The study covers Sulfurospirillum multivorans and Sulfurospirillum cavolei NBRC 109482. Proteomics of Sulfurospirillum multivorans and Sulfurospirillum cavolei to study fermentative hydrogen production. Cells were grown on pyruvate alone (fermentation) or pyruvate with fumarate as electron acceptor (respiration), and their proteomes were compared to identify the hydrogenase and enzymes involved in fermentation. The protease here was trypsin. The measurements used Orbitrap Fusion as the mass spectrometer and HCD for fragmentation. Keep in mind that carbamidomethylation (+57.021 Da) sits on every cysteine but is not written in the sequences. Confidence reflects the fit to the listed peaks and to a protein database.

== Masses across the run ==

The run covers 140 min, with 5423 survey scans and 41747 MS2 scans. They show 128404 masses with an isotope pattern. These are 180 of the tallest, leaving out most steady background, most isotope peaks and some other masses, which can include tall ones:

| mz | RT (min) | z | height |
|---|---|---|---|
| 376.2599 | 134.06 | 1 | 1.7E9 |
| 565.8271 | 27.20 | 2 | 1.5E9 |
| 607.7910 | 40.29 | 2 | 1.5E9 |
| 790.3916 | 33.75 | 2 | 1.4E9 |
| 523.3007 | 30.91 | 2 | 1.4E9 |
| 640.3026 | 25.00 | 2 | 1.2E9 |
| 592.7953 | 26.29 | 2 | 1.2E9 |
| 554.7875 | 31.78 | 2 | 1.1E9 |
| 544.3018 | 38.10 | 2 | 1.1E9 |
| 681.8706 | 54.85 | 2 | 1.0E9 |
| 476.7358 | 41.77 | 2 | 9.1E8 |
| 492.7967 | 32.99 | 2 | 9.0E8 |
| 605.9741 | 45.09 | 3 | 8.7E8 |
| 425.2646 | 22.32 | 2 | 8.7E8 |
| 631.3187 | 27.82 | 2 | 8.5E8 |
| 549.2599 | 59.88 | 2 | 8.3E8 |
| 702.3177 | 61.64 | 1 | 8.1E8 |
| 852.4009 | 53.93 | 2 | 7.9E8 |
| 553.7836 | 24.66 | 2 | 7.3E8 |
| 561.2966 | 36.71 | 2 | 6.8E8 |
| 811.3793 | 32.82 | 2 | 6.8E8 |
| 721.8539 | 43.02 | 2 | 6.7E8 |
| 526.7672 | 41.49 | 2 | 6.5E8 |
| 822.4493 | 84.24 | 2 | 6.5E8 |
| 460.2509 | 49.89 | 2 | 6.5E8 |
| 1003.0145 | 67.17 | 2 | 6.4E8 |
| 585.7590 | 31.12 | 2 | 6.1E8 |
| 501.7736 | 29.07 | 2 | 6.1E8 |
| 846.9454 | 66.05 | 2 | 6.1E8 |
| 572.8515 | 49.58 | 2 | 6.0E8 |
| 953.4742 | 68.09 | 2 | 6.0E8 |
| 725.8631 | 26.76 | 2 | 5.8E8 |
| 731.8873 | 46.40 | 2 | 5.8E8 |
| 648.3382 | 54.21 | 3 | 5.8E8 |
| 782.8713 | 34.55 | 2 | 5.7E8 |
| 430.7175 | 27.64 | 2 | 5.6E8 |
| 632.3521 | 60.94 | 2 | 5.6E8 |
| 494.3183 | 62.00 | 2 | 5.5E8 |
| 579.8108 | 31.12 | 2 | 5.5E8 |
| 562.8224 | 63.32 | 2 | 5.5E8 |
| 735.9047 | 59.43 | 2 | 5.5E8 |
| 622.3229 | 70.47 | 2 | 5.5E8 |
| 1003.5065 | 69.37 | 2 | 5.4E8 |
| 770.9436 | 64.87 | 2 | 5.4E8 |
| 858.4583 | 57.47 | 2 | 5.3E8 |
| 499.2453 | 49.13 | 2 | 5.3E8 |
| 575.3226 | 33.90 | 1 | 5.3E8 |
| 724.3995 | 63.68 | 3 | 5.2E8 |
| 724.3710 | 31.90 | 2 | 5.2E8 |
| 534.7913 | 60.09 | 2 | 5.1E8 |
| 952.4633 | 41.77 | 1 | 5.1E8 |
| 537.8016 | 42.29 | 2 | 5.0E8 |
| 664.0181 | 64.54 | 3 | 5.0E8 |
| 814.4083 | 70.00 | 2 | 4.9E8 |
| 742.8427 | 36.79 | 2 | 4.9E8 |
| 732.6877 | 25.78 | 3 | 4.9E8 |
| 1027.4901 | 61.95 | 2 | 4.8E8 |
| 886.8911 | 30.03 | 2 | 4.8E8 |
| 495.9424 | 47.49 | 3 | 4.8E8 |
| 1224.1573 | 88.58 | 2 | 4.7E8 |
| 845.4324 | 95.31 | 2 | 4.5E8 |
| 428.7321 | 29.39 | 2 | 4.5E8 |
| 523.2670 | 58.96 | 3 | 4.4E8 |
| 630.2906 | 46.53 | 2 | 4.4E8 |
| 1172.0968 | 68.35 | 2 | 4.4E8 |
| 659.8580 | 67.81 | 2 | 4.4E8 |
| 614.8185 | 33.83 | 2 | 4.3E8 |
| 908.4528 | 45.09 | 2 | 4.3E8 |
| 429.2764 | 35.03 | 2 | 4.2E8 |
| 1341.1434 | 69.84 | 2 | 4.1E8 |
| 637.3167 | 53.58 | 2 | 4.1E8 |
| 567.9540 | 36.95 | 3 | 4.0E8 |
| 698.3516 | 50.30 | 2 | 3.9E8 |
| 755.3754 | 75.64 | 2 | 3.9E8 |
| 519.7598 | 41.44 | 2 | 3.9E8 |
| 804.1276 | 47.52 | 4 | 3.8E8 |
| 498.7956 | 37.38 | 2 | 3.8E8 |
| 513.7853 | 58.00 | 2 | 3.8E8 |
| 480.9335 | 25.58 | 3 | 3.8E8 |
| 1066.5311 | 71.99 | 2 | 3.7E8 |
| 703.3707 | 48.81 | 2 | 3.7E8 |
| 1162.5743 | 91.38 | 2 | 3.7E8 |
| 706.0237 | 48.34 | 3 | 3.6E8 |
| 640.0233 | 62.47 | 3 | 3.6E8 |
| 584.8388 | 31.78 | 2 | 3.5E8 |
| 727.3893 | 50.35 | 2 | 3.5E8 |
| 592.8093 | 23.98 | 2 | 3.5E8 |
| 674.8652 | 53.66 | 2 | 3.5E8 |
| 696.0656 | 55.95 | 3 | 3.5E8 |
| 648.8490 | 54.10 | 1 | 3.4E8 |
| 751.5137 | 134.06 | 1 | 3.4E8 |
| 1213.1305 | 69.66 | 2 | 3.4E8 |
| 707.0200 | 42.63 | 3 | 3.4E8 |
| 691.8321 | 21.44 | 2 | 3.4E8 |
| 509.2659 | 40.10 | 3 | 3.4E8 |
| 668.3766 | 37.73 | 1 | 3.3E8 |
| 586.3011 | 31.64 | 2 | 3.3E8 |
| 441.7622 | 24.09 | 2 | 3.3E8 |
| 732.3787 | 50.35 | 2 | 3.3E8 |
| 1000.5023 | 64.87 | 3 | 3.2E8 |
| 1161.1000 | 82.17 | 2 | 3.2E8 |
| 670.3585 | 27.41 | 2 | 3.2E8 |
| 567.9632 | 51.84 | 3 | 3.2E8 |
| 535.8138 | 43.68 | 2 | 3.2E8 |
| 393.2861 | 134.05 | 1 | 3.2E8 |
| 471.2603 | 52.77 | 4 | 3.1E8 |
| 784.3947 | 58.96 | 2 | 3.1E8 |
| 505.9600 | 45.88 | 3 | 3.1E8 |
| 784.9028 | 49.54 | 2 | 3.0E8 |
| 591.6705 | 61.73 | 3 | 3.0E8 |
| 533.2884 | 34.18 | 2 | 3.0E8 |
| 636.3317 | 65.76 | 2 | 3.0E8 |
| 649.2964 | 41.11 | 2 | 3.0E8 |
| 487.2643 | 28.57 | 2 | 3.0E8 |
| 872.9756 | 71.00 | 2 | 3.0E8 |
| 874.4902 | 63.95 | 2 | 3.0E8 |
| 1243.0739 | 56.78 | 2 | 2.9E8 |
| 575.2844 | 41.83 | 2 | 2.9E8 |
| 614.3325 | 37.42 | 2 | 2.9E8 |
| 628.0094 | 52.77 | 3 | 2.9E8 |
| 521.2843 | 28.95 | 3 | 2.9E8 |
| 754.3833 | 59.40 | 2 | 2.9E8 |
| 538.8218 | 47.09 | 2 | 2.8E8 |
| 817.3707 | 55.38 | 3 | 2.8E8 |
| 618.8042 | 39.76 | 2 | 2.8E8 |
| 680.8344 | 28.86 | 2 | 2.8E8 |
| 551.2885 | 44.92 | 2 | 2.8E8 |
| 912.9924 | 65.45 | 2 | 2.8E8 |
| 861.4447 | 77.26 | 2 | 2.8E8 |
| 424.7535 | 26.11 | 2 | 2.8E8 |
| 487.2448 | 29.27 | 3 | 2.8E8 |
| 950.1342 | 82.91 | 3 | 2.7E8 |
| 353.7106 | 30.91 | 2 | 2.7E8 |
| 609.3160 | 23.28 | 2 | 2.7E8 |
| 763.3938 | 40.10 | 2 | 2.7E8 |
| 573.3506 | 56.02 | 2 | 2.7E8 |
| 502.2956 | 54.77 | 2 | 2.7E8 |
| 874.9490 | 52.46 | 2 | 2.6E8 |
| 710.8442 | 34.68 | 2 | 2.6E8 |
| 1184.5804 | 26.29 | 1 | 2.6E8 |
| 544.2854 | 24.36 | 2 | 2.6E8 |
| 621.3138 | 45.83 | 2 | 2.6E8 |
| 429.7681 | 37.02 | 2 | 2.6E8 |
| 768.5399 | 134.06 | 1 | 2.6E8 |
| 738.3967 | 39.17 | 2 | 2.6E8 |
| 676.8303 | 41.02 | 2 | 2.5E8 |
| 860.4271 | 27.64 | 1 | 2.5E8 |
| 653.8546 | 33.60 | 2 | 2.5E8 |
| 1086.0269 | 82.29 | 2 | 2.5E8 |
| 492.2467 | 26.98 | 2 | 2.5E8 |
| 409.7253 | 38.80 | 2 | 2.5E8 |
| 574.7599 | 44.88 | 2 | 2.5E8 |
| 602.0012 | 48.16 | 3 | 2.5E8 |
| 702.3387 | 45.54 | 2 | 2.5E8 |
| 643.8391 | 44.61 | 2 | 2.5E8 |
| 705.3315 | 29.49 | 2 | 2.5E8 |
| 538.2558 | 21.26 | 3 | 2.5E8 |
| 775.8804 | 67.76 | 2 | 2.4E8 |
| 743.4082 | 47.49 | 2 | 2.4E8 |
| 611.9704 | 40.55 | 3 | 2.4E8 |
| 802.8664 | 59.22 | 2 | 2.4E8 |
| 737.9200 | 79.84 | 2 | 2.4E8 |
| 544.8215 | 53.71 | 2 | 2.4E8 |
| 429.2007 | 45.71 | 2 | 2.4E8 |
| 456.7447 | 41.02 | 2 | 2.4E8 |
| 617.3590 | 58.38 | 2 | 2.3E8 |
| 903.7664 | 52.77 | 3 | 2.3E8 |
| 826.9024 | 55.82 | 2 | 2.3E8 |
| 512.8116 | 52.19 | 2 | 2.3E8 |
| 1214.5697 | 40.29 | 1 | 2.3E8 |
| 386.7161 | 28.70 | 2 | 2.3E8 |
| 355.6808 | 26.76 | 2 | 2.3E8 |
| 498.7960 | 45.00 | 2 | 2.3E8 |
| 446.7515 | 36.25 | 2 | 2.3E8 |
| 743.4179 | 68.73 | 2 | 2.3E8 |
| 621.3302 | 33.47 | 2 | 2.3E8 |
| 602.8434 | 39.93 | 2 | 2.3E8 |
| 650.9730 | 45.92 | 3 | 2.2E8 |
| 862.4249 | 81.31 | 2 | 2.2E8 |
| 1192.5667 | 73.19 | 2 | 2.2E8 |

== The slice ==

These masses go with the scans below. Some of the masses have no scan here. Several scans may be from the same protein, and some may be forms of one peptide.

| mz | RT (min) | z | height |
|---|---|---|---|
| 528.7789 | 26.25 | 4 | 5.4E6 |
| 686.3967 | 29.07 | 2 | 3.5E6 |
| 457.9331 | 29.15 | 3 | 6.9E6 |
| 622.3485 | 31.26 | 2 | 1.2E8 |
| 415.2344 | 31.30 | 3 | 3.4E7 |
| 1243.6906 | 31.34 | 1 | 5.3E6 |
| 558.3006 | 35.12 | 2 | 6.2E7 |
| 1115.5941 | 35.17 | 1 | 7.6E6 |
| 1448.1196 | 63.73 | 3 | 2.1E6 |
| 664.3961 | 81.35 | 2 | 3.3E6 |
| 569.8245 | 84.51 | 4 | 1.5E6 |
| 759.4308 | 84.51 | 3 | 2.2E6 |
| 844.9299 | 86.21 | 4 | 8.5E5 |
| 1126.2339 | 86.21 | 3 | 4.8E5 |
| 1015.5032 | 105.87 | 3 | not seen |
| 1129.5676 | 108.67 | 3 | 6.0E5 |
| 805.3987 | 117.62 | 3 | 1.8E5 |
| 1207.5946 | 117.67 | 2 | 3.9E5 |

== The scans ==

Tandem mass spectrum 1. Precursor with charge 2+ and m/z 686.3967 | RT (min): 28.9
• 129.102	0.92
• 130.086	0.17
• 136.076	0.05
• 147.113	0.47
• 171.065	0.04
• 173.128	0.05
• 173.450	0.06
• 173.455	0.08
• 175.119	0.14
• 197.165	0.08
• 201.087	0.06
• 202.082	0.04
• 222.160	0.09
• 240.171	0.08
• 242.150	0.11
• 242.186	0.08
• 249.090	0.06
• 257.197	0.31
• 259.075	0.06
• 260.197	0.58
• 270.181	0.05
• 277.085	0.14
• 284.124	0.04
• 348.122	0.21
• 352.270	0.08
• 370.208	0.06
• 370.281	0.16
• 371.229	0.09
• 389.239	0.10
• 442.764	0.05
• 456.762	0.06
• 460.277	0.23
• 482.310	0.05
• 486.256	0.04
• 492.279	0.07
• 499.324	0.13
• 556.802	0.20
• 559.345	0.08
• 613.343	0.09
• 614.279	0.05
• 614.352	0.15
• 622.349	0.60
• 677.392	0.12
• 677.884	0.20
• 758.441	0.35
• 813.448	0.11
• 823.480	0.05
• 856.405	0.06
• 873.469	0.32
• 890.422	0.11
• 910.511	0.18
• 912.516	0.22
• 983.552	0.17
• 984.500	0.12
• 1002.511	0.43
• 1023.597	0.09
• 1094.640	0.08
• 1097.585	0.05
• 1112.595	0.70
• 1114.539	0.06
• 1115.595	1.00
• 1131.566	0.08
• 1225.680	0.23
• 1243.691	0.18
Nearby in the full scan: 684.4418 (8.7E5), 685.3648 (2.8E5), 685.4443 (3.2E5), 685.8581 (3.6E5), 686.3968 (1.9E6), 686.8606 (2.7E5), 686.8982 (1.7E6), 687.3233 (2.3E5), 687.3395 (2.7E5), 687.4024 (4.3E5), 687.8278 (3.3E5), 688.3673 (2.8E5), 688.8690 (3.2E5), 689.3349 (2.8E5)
Sequence: KKLEDAGAVAEIK (0.99)
Ions assigned: y11 (1115.595) | y1-H2O (129.102) | b11 (1112.595) | y12²⁺ (622.349) | y2 (260.197) | y1 (147.113) | y10 (1002.511) | y8 (758.441) | y9 (873.469) | b2 (257.197) | b12 (1225.680) | y4 (460.277) | b9 (912.516) | b11²⁺ (556.802) | precursor-NH3²⁺ (677.884) | y12 (1243.691) | y1-NH3 (130.086) | b10 (983.552) | b3 (370.281) | b5 (614.352) | b4 (499.324) | precursor-H2O²⁺ (677.392) | y10-H2O (984.500) | b8 (813.448) | AVA internal (242.150) | y3 (389.239) | y3-H2O (371.229) | b12²⁺ (613.343) | b2-NH3 (240.171) | y5 (559.345) | b3-H2O (352.270) | y2-H2O (242.186) | b10²⁺ (492.279) | b9²⁺ (456.762) | AE internal (201.087) | y11-H2O (1097.585) | KLED internal (486.256)

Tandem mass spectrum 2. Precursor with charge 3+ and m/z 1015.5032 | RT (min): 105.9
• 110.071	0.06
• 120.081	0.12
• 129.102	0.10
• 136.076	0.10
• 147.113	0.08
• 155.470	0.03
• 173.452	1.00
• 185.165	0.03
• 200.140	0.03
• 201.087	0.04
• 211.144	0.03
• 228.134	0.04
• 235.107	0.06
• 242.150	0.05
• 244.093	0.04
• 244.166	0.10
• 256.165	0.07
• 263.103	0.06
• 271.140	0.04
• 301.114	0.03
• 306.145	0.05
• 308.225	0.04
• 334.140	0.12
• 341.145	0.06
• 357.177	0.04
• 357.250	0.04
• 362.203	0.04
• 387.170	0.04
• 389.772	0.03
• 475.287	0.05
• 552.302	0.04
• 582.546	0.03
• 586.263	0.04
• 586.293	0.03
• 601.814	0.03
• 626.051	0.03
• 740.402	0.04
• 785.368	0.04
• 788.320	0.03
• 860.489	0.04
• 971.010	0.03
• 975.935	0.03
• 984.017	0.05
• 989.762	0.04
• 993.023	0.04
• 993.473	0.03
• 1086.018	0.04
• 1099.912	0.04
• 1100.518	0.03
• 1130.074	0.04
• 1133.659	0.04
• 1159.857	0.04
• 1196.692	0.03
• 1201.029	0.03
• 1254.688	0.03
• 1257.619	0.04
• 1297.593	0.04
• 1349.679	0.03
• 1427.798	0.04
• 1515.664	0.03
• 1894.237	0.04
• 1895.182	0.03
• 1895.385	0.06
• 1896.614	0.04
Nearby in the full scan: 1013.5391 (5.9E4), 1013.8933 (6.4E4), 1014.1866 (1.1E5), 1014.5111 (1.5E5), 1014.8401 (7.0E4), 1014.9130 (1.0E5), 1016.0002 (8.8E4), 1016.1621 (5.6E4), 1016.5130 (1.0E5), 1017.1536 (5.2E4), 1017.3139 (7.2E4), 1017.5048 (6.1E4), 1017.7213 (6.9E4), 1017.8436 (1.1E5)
Sequence: unassigned

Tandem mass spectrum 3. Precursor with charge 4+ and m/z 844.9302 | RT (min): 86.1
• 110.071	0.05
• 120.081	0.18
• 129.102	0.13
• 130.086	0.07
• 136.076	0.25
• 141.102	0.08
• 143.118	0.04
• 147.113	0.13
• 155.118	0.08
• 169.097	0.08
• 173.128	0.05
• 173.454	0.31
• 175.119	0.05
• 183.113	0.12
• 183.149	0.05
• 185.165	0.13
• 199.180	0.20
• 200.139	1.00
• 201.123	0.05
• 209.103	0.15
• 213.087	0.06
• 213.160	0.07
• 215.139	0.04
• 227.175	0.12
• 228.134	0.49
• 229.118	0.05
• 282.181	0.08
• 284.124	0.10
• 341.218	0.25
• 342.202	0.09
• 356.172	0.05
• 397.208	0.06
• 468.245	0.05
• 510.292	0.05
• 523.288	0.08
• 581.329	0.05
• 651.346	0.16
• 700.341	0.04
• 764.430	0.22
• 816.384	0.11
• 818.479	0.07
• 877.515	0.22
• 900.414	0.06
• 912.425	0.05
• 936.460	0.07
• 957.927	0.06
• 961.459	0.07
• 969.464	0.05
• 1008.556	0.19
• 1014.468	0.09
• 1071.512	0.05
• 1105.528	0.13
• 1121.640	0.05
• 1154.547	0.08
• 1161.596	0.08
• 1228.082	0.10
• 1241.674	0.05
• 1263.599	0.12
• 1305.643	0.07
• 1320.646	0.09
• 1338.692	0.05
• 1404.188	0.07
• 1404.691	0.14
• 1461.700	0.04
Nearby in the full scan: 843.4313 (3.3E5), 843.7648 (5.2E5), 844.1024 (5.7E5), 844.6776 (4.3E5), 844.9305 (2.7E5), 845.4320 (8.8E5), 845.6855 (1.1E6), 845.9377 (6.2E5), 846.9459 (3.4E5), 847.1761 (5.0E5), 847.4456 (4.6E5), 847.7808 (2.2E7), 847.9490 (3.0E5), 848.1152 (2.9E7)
Sequence: NIIIDPALAFGSGHHETTYGCLMLLQNYVK selected as M+1 (0.99)
Ions assigned: a2 (200.139) | b2 (228.134) | b3 (341.218) | Y immonium (136.076) | y6 (764.430) | y7 (877.515) | II-CO internal (199.180) | y8 (1008.556) | F immonium (120.081) | y5 (651.346) | y25²⁺ isotope (1404.691) | y1 (147.113) | y1-H2O (129.102) | y22²⁺ (1263.599) | II internal (227.175) | y21²⁺ (1228.082) | DPA internal (284.124) | IID internal (342.202) | PAL internal (282.181) | PA-CO internal (141.102) | y4 (523.288) | PA internal (169.097) | y20²⁺ (1154.547) | y1-NH3 (130.086) | y25²⁺ (1404.188) | y25³⁺ (936.460) | DP internal (213.087) | IDPA internal (397.208) | ID-CO internal (201.123) | y9 (1121.640) | y11 (1338.692) | ID internal (229.118) | H immonium (110.071) | y26²⁺ (1461.700)

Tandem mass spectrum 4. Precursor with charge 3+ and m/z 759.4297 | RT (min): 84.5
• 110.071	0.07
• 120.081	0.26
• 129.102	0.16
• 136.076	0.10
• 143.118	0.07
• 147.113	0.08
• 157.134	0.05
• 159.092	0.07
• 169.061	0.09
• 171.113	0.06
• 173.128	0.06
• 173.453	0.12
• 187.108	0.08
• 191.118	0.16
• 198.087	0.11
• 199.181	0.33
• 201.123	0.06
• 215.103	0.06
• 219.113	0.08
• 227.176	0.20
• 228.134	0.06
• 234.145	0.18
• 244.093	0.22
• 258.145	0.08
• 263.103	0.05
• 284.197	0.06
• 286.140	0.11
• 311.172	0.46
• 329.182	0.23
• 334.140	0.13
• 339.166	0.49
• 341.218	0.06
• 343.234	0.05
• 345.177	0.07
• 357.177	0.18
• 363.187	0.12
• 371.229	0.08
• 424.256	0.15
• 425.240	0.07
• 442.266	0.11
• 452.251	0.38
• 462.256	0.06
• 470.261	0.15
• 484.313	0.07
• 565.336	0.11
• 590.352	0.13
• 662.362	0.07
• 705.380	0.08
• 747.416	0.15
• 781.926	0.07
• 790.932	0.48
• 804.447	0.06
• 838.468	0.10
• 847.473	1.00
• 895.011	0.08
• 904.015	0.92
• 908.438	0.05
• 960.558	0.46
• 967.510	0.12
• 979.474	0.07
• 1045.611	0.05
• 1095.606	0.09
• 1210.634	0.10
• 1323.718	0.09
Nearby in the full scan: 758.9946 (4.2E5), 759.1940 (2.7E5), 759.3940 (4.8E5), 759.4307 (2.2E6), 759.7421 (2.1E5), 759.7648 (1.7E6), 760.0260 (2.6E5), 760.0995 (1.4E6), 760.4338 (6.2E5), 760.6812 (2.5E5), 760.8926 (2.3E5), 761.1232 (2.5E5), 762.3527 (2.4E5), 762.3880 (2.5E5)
Sequence: EGGLLILSGILDKYVDKVESK (0.99)
Ions assigned: y15²⁺ (847.473) | y16²⁺ (904.015) | b4-H2O (339.166) | y14²⁺ (790.932) | y17²⁺ (960.558) | b5-H2O (452.251) | LL-CO internal (199.181) | a4 (329.182) | b3 (244.093) | LL internal (227.176) | y2 (234.145) | b4 (357.177) | y1-H2O (129.102) | b5 (470.261) | y13²⁺ (747.416) | y5 (590.352) | y3 (363.187) | y8 (967.510) | a5 (442.266) | b6-H2O (565.336) | y10 (1210.634) | Y immonium (136.076) | y15-H2O²⁺ (838.468) | y9 (1095.606) | b2-H2O (169.061) | y11 (1323.718) | ILSG internal (371.229) | y6 (705.380) | LSG internal (258.145) | y16-H2O²⁺ (895.011) | y1 (147.113) | VD-CO internal (187.108) | GL-CO internal (143.118) | y11²⁺ (662.362) | y14-H2O²⁺ (781.926) | y3-H2O (345.177) | LS internal (201.123) | LS-CO internal (173.128) | y4 (462.256) | GGL internal (228.134) | GGLL internal (341.218) | VD internal (215.103) | y7 (804.447) | GLL internal (284.197) | GL internal (171.113) | y19²⁺ (1045.611)

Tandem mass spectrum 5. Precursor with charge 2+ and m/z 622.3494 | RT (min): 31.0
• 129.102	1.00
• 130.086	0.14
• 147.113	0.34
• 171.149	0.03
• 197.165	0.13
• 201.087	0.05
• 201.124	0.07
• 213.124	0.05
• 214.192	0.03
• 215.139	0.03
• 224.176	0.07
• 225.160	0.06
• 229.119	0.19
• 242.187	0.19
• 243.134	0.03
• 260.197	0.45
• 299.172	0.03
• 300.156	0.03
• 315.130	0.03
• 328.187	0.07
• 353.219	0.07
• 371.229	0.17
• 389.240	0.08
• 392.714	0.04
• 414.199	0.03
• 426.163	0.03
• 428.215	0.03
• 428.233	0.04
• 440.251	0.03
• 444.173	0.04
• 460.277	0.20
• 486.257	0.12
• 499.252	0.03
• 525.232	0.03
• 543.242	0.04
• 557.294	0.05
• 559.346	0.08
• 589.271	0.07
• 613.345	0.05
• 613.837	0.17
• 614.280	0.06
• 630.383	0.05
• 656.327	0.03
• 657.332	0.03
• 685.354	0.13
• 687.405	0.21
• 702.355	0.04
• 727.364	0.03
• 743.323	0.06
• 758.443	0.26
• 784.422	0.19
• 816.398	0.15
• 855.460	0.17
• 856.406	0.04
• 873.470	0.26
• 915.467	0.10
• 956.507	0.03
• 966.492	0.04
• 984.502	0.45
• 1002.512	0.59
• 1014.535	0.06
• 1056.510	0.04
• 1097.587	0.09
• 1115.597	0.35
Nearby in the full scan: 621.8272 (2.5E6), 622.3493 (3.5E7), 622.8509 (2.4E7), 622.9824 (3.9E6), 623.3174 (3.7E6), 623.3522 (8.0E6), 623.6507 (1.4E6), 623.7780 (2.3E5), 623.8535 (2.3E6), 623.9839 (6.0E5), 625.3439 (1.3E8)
Relative to scan 1, this peptide measures about 128.09 Da lighter. Recurring here: that scan's y2, y3, y4, y5, y8, y9, y10 and y11. Shifted by that mass: scan 1's b3 to 242.187 (b2 here), b4 to 371.229 (b3 here), b5 to 486.257 (b4 here), b8 to 685.354 (b7 here), b9 to 784.422 (b8 here).
Sequence: KLEDAGAVAEIK (0.99)
Ions assigned: y1-H2O (129.102) | y10 (1002.512) | b10 (984.502) | y2 (260.197) | y11 (1115.597) | y1 (147.113) | y8 (758.443) | y9 (873.470) | y7 (687.405) | y4 (460.277) | b2 (242.187) | b8 (784.422) | b3 (371.229) | b9 (855.460) | precursor-NH3²⁺ (613.837) | y1-NH3 (130.086) | b7 (685.354) | b4 (486.257) | b11 (1097.587) | y5 (559.346) | y3 (389.240) | b3-H2O (353.219) | b2-H2O (224.176) | b2-NH3 (225.160) | AE internal (201.087) | b5 (557.294) | precursor-H2O²⁺ (613.345) | y6 (630.383) | b9²⁺ (428.233) | b10-H2O (966.492) | b8²⁺ (392.714) | LE-CO internal (215.139) | DAGA internal (315.130) | AGAV internal (299.172) | a2 (214.192) | LE internal (243.134) | a10 (956.507) | VAE internal (300.156)

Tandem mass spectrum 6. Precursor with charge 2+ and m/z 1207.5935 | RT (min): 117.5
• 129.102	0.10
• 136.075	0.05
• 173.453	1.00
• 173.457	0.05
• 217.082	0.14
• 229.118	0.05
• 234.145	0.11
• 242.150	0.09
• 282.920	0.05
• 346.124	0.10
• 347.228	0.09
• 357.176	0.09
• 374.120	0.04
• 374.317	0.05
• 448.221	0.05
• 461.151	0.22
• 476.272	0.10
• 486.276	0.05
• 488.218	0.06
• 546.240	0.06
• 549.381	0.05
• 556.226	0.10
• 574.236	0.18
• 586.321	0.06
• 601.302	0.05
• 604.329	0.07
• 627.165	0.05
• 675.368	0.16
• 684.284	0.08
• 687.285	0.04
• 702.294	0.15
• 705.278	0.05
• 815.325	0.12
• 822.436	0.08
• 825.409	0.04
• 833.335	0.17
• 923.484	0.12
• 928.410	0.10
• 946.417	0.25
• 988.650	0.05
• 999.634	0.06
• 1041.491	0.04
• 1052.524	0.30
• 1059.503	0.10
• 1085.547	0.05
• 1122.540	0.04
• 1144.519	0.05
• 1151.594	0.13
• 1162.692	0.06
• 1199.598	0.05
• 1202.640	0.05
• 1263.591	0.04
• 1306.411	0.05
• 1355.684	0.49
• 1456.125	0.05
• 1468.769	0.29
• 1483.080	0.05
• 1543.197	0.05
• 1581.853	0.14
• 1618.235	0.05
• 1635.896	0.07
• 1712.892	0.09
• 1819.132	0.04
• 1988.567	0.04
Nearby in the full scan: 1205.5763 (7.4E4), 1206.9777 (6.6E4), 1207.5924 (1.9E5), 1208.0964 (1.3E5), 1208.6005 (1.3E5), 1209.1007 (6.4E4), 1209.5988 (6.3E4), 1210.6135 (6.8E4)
Sequence: SEEDLQMLLFGVETFAQELSK (0.99)
Ions assigned: y12 (1355.684) | y9 (1052.524) | y13 (1468.769) | b8 (946.417) | b4 (461.151) | b5 (574.236) | b7 (833.335) | y6 (675.368) | b6 (702.294) | b2 (217.082) | y14 (1581.853) | y10 (1151.594) | y8 (923.484) | b7-H2O (815.325) | y2 (234.145) | y4 (476.272) | b8-H2O (928.410) | y1-H2O (129.102) | b9 (1059.503) | b3 (346.124) | b5-H2O (556.226) | y15 (1712.892) | LQ internal (242.150) | y3 (347.228) | DLQ internal (357.176) | y7 (822.436) | b6-H2O (684.284) | y5 (604.329) | a5 (546.240) | y5-H2O (586.321) | DLQM internal (488.218) | DL internal (229.118) | TFAQ internal (448.221) | LQML internal (486.276) | b9-H2O (1041.491) | EED internal (374.120) | b11 (1263.591)

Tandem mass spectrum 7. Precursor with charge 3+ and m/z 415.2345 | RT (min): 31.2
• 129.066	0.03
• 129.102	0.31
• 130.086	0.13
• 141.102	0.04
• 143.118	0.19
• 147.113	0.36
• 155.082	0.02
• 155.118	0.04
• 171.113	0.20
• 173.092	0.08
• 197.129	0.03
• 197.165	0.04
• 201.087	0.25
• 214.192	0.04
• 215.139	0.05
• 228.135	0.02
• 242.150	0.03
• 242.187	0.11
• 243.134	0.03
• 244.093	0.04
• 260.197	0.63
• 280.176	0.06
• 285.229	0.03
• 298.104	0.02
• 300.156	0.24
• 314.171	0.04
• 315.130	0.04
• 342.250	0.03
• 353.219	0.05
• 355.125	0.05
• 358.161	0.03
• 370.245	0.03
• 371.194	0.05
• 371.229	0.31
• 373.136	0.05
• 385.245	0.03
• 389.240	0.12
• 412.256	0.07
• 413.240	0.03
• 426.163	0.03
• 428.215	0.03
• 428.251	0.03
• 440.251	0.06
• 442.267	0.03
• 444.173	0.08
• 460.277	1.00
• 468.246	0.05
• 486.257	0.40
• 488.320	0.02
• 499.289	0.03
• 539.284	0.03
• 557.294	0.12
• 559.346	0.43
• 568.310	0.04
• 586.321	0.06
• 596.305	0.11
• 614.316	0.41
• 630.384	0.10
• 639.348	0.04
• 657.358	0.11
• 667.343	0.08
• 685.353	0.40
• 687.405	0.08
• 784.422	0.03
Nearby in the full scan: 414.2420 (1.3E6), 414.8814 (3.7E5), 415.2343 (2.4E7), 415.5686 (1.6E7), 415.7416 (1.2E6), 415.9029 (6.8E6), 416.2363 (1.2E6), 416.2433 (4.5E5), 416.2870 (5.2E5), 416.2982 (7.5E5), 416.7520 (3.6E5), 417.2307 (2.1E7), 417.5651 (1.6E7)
The same neutral mass as scan 5, at another charge and at about the same time. Shared peaks include that scan's b8, y1, y2, y3, y4, y5, y6 and y7.
Sequence: KLEDAGAVAEIK (0.99)
Ions assigned: y4 (460.277) | y2 (260.197) | y5 (559.346) | b6 (614.316) | b7 (685.353) | b4 (486.257) | y1 (147.113) | y1-H2O (129.102) | b3 (371.229) | AE internal (201.087) | VAE internal (300.156) | AV internal (171.113) | AV-CO internal (143.118) | y1-NH3 (130.086) | y3 (389.240) | b5 (557.294) | b2 (242.187) | b6-H2O (596.305) | a7 (657.358) | y6 (630.384) | y7 (687.405) | AE-CO internal (173.092) | b7-H2O (667.343) | y5²⁺ (280.176) | a6 (586.321) | EDAG internal (373.136) | LE-CO internal (215.139) | b4-H2O (468.246) | b3-H2O (353.219) | AVAE internal (371.194) | AEI internal (314.171) | DAGA internal (315.130) | a2 (214.192) | DAG internal (244.093) | b5-H2O (539.284) | LED internal (358.161) | y4-H2O (442.267) | LE internal (243.134) | AG internal (129.066) | b8 (784.422) | VAEI internal (413.240) | AVA internal (242.150) | GAV internal (228.135)

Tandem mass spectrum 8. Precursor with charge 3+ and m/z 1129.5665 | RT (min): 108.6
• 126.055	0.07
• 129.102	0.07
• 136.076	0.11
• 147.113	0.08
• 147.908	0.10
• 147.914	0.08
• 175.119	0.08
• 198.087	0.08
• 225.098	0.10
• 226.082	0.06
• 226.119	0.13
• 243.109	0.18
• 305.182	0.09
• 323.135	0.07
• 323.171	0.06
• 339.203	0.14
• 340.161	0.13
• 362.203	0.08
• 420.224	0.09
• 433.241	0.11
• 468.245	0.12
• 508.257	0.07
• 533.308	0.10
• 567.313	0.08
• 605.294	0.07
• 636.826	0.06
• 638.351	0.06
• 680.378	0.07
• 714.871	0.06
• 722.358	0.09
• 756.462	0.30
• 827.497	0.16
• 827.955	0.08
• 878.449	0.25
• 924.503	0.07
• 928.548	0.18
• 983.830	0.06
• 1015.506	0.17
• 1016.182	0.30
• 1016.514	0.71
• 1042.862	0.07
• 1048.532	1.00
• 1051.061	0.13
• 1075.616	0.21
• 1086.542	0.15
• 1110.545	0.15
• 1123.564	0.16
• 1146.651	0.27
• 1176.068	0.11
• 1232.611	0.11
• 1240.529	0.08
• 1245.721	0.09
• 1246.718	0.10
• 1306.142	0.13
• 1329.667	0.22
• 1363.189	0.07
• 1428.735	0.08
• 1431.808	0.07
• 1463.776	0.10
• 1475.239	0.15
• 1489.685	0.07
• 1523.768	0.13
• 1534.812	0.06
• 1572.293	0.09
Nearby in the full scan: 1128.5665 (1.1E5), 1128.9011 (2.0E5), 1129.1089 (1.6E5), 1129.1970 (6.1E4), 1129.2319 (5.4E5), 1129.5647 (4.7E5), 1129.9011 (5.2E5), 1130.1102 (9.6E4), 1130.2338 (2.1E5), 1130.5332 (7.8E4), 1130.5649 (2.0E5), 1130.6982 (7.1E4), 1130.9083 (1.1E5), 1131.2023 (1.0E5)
Sequence: QNPPPQLFLMGDMFDLLVGSVAHGVQQYQR selected as M+1 (0.99)
Ions assigned: y28³⁺ (1048.532) | y27³⁺ isotope (1016.514) | y27³⁺ (1016.182) | y7 (878.449) | y12 (1329.667) | b2 (243.109) | y8 (1015.506) | precursor-NH3³⁺ (1123.564) | y9 (1086.542) | y26²⁺ (1475.239) | y20²⁺ (1110.545) | PQL internal (339.203) | b3 (340.161) | y27²⁺ (1523.768) | y23²⁺ (1306.142) | Y immonium (136.076) | y21²⁺ (1176.068) | y22²⁺ (1232.611) | b2-H2O (225.098) | PPPQL internal (533.308) | y5 (722.358) | y28²⁺ (1572.293) | PPPQ internal (420.224) | y13 (1428.735) | y1 (175.119) | y15²⁺ (827.955) | b3-NH3 (323.135) | y8²⁺ (508.257) | PPPQLF internal (680.378) | b2-NH3 (226.082) | y13²⁺ (714.871) | PPQ internal (323.171) | y11²⁺ (636.826)

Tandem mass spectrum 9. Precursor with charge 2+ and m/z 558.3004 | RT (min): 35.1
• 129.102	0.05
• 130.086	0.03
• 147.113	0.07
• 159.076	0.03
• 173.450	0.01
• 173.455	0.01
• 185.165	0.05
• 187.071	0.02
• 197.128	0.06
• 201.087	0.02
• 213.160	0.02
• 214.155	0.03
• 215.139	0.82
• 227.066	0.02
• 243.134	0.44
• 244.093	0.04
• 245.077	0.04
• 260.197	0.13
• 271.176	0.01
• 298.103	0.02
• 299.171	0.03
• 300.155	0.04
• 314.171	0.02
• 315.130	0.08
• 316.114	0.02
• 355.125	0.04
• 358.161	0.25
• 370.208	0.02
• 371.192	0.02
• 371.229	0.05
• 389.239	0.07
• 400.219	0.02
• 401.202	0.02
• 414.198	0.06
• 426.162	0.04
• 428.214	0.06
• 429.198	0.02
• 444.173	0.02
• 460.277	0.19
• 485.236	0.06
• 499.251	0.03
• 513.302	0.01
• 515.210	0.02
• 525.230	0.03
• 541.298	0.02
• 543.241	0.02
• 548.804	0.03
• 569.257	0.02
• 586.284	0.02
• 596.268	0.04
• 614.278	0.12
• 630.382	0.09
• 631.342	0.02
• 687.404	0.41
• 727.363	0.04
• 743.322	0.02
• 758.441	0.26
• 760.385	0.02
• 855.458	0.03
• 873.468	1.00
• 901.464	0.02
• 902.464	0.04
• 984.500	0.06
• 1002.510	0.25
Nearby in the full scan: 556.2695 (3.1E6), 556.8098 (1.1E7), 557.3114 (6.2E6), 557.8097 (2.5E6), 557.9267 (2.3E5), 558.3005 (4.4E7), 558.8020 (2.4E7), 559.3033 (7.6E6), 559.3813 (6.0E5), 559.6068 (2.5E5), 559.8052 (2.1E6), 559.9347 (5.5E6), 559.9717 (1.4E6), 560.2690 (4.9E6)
Relative to scan 7, the neutral mass is about 128.10 Da lighter. The peaks in common include scan 7's y1, y2, y3, y4, y6 and y7. Moved by the same mass: that scan's b3 to 243.134 (b2 here), b4 to 358.161 (b3 here), b5 to 429.198 (b4 here).
Sequence: LEDAGAVAEIK (0.99)
Ions assigned: y9 (873.468) | a2 (215.139) | b2 (243.134) | y7 (687.404) | y8 (758.441) | b3 (358.161) | y10 (1002.510) | y4 (460.277) | y2 (260.197) | y6 (630.382) | DAGA internal (315.130) | y1 (147.113) | y3 (389.239) | y10-H2O (984.500) | y3-H2O (371.229) | y1-H2O (129.102) | b8 (727.363) | VAE internal (300.155) | DAG internal (244.093) | ED internal (245.077) | AGAV internal (299.171) | y1-NH3 (130.086) | y9-H2O (855.458) | DA-CO internal (159.076) | b4 (429.198) | EDA-H2O internal (298.103) | EDA internal (316.114) | a4 (401.202) | DA internal (187.071) | AVAE internal (371.192) | AEI internal (314.171) | AE internal (201.087) | ED-H2O internal (227.066)

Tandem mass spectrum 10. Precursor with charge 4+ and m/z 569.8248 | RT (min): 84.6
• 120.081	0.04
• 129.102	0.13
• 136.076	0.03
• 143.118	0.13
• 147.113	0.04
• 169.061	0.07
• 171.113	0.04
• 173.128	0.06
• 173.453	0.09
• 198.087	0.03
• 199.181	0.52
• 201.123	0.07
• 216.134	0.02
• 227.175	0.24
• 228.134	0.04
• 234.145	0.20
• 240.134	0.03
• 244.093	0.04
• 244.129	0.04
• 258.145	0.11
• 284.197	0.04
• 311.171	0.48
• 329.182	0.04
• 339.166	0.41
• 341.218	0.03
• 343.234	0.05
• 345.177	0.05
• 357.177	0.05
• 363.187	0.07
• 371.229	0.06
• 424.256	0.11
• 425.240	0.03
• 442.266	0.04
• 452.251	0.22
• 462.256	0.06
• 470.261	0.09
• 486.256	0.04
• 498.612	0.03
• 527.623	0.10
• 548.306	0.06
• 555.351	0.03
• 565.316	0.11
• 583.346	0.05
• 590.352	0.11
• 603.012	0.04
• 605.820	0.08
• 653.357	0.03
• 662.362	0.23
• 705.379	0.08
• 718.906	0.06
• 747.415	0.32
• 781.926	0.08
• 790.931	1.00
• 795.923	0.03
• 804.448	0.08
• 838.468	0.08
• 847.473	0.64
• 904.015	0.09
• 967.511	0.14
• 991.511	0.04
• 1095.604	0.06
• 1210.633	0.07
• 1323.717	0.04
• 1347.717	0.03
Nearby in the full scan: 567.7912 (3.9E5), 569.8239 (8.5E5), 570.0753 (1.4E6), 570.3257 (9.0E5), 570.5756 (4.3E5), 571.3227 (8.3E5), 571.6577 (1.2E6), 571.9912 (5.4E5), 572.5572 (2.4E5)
The same neutral mass as scan 4, at another charge and at about the same time. Recurring here: scan 4's y9, y10, y11, y11²⁺, y13²⁺, y14²⁺, y15²⁺ and y16²⁺.
Sequence: EGGLLILSGILDKYVDKVESK (0.99)
Ions assigned: y14²⁺ (790.931) | y15²⁺ (847.473) | LL-CO internal (199.181) | b4-H2O (339.166) | y13²⁺ (747.415) | LL internal (227.175) | y11²⁺ (662.362) | b5-H2O (452.251) | y2 (234.145) | y8 (967.511) | y1-H2O (129.102) | GL-CO internal (143.118) | y15³⁺ (565.316) | LSG internal (258.145) | y5 (590.352) | y14³⁺ (527.623) | y16²⁺ (904.015) | b5 (470.261) | y15-H2O²⁺ (838.468) | y6 (705.379) | y14-H2O²⁺ (781.926) | y10²⁺ (605.820) | y7 (804.448) | LS internal (201.123) | y10 (1210.633) | y3 (363.187) | b2-H2O (169.061) | y9²⁺ (548.306) | y12²⁺ (718.906) | y9 (1095.604) | y4 (462.256) | ILSG internal (371.229) | LS-CO internal (173.128) | b6 (583.346) | b4 (357.177) | y3-H2O (345.177) | GL internal (171.113) | y16³⁺ (603.012) | y1 (147.113) | GGL internal (228.134) | b3 (244.093) | DK internal (244.129) | y11 (1323.717) | GLL internal (284.197) | a5 (442.266) | a4 (329.182) | y13³⁺ (498.612) | GGLL internal (341.218) | y11-H2O²⁺ (653.357) | Y immonium (136.076) | LSG-H2O internal (240.134) | a6 (555.351) | y2-H2O (216.134)

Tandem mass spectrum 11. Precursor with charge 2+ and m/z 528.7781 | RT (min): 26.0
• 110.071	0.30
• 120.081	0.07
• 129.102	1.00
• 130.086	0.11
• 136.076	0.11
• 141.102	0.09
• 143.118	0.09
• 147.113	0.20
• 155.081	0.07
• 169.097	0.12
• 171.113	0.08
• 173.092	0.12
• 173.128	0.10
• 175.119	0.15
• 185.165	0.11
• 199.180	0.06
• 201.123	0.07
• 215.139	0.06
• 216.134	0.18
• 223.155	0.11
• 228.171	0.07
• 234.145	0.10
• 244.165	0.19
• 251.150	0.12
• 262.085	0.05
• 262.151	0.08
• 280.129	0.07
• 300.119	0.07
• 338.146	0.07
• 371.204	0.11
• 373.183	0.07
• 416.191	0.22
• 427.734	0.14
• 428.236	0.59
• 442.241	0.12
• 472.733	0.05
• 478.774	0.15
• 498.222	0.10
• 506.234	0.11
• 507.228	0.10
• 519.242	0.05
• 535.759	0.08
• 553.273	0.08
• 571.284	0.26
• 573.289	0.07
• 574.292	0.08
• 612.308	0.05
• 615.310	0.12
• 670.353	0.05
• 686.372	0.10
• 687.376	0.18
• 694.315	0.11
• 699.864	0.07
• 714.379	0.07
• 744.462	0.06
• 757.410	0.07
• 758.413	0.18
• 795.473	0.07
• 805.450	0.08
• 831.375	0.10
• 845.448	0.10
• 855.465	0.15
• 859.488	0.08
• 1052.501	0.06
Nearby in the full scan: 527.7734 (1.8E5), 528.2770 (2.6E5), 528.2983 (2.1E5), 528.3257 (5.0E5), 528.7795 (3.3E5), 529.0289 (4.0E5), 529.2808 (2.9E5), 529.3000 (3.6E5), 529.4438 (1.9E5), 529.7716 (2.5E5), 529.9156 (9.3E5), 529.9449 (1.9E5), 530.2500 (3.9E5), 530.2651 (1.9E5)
Sequence: TCLLLHGDK (0.90)
Ions assigned: y1-H2O (129.102) | H immonium (110.071) | y1 (147.113) | y1-NH3 (130.086) | y7 (795.473) | b2 (262.085)
Probably mixed in: VKTNDGVLSKPSDTVEAHSK, 4+, precursor 528.78. Ions: b2 (228.171) | y2 (234.145) | y3 (371.204) | y4 (442.241) | y5 (571.284) | b6 (615.310) | y6 (670.353) | b7 (714.379)

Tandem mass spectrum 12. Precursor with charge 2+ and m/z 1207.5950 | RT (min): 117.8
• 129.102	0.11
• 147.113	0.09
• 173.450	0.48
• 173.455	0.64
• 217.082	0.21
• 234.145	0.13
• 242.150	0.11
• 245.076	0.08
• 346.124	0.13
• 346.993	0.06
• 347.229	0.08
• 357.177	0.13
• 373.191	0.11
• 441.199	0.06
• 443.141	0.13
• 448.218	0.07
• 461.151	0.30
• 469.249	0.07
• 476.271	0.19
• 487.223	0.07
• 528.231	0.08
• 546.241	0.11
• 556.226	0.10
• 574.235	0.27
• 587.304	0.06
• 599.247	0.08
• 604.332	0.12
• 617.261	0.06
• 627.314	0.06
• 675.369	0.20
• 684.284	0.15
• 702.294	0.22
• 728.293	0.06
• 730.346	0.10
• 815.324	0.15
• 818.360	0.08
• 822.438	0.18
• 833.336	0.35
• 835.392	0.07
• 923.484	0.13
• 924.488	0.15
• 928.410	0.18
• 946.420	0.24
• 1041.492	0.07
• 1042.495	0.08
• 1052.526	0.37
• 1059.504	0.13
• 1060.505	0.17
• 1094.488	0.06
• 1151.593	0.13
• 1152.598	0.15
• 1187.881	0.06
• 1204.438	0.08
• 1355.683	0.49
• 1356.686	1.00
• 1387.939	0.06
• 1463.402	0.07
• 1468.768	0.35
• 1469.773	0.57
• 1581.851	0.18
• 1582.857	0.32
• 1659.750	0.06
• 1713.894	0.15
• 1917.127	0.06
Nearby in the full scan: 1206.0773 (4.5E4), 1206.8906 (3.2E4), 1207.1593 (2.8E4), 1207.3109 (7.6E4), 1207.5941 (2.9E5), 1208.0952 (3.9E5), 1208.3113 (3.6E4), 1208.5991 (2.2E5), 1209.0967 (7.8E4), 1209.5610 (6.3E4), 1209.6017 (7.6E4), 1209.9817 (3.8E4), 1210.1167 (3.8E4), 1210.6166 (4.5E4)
Same precursor as scan 6 and at about the same time. Shared peaks include that scan's y6, y7, y8, y9, y10, y12, y13 and y14.
Sequence: SEEDLQMLLFGVETFAQELSK (0.99)
Ions assigned: y13 isotope (1469.773) | y12 (1355.683) | y9 (1052.526) | b7 (833.336) | y13 (1468.768) | y14 isotope (1582.857) | b4 (461.151) | b5 (574.235) | b8 (946.420) | b6 (702.294) | b2 (217.082) | y6 (675.369) | y4 (476.271) | y7 (822.438) | y14 (1581.851) | b8-H2O (928.410) | b9 isotope (1060.505) | b6-H2O (684.284) | b7-H2O (815.324) | y10 isotope (1152.598) | b3 (346.124) | b9 (1059.504) | y2 (234.145) | b4-H2O (443.141) | y10 (1151.593) | DLQ internal (357.177) | y8 (923.484) | y5 (604.332) | LQ internal (242.150) | LQM internal (373.191) | a5 (546.241) | y1-H2O (129.102) | b5-H2O (556.226) | y1 (147.113) | y3 (347.229) | ED internal (245.076) | b9-H2O isotope (1042.495) | b9-H2O (1041.492) | TFAQ internal (448.218) | y5-NH3 (587.304)

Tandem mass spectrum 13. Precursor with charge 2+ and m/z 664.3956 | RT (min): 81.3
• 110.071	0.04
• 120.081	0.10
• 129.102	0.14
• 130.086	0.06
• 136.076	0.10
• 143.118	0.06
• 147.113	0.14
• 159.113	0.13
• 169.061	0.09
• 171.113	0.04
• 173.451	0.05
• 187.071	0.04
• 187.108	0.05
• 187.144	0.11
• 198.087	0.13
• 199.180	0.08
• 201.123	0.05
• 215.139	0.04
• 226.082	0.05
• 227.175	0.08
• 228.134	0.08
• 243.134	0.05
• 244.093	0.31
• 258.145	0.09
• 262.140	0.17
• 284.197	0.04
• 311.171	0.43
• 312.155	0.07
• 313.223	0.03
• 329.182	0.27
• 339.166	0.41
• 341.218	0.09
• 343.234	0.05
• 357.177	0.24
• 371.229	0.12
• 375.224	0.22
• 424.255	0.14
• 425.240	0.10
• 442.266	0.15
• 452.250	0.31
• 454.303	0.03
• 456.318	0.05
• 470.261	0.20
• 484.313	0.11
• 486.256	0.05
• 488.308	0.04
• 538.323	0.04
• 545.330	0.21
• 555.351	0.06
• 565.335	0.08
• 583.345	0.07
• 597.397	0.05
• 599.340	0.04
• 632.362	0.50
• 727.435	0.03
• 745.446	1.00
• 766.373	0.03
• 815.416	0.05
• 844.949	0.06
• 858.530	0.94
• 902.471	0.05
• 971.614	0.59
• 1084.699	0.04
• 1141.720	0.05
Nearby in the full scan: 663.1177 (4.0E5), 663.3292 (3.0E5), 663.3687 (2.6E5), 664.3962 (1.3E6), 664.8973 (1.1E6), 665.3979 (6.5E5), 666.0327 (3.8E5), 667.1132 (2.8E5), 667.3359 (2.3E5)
Relative to scan 4, the neutral mass is about 948.49 Da lighter. Recurring here: scan 4's b3, b4, b5 and y1. Shifted by that mass: that scan's y10 to 262.140 (y2 here), y11 to 375.224 (y3 here).
Sequence: EGGLLILSGILDK (0.99)
Ions assigned: y7 (745.446) | y8 (858.530) | y9 (971.614) | y6 (632.362) | b4-H2O (339.166) | b3 (244.093) | b5-H2O (452.250) | a4 (329.182) | b4 (357.177) | y3 (375.224) | y5 (545.330) | b5 (470.261) | y2 (262.140) | a5 (442.266) | y1 (147.113) | y1-H2O (129.102) | ILSG internal (371.229) | GGLL internal (341.218) | LSG internal (258.145) | b2-H2O (169.061) | GGL internal (228.134) | b6-H2O (565.335) | LL-CO internal (199.180) | LL internal (227.175) | b6 (583.345) | GL-CO internal (143.118) | a6 (555.351) | y1-NH3 (130.086) | LS internal (201.123) | b3-H2O (226.082) | y11 (1141.720) | GLL internal (284.197) | GL internal (171.113) | b2 (187.071) | y10 (1084.699) | y4 (488.308) | y7-H2O (727.435)

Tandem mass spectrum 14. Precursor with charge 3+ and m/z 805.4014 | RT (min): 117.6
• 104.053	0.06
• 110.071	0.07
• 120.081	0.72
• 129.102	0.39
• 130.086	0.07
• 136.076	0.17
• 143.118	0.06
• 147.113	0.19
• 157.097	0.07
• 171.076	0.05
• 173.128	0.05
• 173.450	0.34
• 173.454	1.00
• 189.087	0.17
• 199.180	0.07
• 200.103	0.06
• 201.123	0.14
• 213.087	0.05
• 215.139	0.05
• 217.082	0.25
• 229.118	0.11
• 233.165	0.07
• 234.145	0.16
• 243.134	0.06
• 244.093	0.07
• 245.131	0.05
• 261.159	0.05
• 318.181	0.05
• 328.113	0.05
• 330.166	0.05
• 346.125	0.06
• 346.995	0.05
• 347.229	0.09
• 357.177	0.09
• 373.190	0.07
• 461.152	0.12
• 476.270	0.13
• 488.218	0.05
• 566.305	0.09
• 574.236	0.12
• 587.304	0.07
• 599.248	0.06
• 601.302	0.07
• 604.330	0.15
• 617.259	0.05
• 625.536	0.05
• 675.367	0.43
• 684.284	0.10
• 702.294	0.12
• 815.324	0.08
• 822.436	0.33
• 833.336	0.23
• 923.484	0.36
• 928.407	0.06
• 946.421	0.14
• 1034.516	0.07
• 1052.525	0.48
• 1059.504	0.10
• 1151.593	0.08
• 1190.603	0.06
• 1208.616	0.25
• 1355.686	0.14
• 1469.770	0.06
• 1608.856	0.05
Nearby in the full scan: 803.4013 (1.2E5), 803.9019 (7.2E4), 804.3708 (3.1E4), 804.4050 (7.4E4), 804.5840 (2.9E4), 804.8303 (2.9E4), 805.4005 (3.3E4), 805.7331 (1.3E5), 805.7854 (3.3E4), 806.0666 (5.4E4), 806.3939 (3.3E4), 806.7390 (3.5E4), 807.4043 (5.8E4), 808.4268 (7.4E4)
The same neutral mass as scan 12, in a different charge state and at about the same time. Shared peaks include scan 12's y4, y5, y6, y7, y8, y9, y10 and y12.
Sequence: SEEDLQMLLFGVETFAQELSK (0.99)
Ions assigned: F immonium (120.081) | y9 (1052.525) | y6 (675.367) | y1-H2O (129.102) | y8 (923.484) | y7 (822.436) | b2 (217.082) | y11 (1208.616) | b7 (833.336) | y1 (147.113) | a2 (189.087) | y2 (234.145) | y5 (604.330) | LS internal (201.123) | b8 (946.421) | y12 (1355.686) | y4 (476.270) | b4 (461.152) | b5 (574.236) | b6 (702.294) | DL internal (229.118) | b9 (1059.504) | b6-H2O (684.284) | y3 (347.229) | DLQ internal (357.177) | y10 (1151.593) | b7-H2O (815.324) | y9-H2O (1034.516) | LQM internal (373.190) | y5-NH3 (587.304) | LF-CO internal (233.165) | y1-NH3 (130.086) | GV internal (157.097) | b8-H2O (928.407) | EL internal (243.134) | y11-H2O (1190.603) | b3 (346.125) | AQ internal (200.103) | M immonium (104.053) | LFG internal (318.181) | VET internal (330.166) | ML internal (245.131) | DLQM internal (488.218) | LS-CO internal (173.128) | EL-CO internal (215.139) | b3-H2O (328.113) | LF internal (261.159)

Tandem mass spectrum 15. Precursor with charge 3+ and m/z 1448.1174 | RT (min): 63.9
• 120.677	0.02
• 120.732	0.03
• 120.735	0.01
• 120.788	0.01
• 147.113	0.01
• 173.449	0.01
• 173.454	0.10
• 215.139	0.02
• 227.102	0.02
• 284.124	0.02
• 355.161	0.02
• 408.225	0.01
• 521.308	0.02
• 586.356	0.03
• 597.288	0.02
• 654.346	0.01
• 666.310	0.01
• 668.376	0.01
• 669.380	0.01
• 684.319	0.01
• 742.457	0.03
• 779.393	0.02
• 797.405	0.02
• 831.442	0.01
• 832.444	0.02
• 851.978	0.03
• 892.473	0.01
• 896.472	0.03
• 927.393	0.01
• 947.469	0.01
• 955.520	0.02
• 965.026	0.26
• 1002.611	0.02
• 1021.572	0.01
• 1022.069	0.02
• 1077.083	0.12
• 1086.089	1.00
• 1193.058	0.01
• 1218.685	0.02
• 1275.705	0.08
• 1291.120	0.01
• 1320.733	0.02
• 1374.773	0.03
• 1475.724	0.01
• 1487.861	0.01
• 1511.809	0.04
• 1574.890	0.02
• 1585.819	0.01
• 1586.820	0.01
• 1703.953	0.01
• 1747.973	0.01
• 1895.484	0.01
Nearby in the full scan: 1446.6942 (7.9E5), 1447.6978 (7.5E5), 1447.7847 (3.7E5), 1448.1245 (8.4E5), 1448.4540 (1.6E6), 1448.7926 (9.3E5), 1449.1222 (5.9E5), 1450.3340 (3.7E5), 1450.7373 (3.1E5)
Sequence: no confident match

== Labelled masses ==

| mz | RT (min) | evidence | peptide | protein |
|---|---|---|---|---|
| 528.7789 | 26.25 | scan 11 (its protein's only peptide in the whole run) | TCLLLHGDK | lpxH (rests on one peptide) |
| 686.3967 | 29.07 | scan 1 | KKLEDAGAVAEIK | rplL |
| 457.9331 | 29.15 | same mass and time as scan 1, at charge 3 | KKLEDAGAVAEIK | rplL |
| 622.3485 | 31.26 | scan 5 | KLEDAGAVAEIK | rplL |
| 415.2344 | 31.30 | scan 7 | KLEDAGAVAEIK | rplL |
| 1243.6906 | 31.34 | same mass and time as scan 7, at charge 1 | KLEDAGAVAEIK | rplL |
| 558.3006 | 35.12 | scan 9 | LEDAGAVAEIK | rplL |
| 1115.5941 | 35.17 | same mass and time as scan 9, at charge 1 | LEDAGAVAEIK | rplL |
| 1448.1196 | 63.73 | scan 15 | unknown | - |
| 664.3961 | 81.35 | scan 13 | EGGLLILSGILDK | prmA |
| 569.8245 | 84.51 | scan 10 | EGGLLILSGILDKYVDKVESK | prmA |
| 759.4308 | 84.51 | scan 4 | EGGLLILSGILDKYVDKVESK | prmA |
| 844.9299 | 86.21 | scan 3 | NIIIDPALAFGSGHHETTYGCLMLLQNYVK selected as M+1 | prmA |
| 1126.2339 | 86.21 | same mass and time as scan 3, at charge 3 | NIIIDPALAFGSGHHETTYGCLMLLQNYVK selected as M+1 | prmA |
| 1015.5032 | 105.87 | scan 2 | unknown | - |
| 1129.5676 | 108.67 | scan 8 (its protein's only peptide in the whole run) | QNPPPQLFLMGDMFDLLVGSVAHGVQQYQR selected as M+1 | lpxH (rests on one peptide) |
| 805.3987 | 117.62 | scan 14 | SEEDLQMLLFGVETFAQELSK | prmA |
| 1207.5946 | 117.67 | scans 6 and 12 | SEEDLQMLLFGVETFAQELSK | prmA |

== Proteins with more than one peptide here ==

- Scans 1, 5, 7 and 9: 3 peptides of Large ribosomal subunit protein bL12 (rplL, A0AA86DYU0). These scans cover residues 112-124 of its 124 residues.
- Scans 3, 4, 6, 10, 12, 13 and 14: 4 peptides of Ribosomal protein L11 methyltransferase (prmA, A0AA86ANE5). These scans cover residues 42-62, 113-142 and 232-252 of its 275 residues.
- Scans 8 and 11: 2 peptides of UDP-2,3-diacylglucosamine hydrolase (lpxH, A0AA86ALB0). These scans cover residues 35-64 and 115-123 of its 244 residues.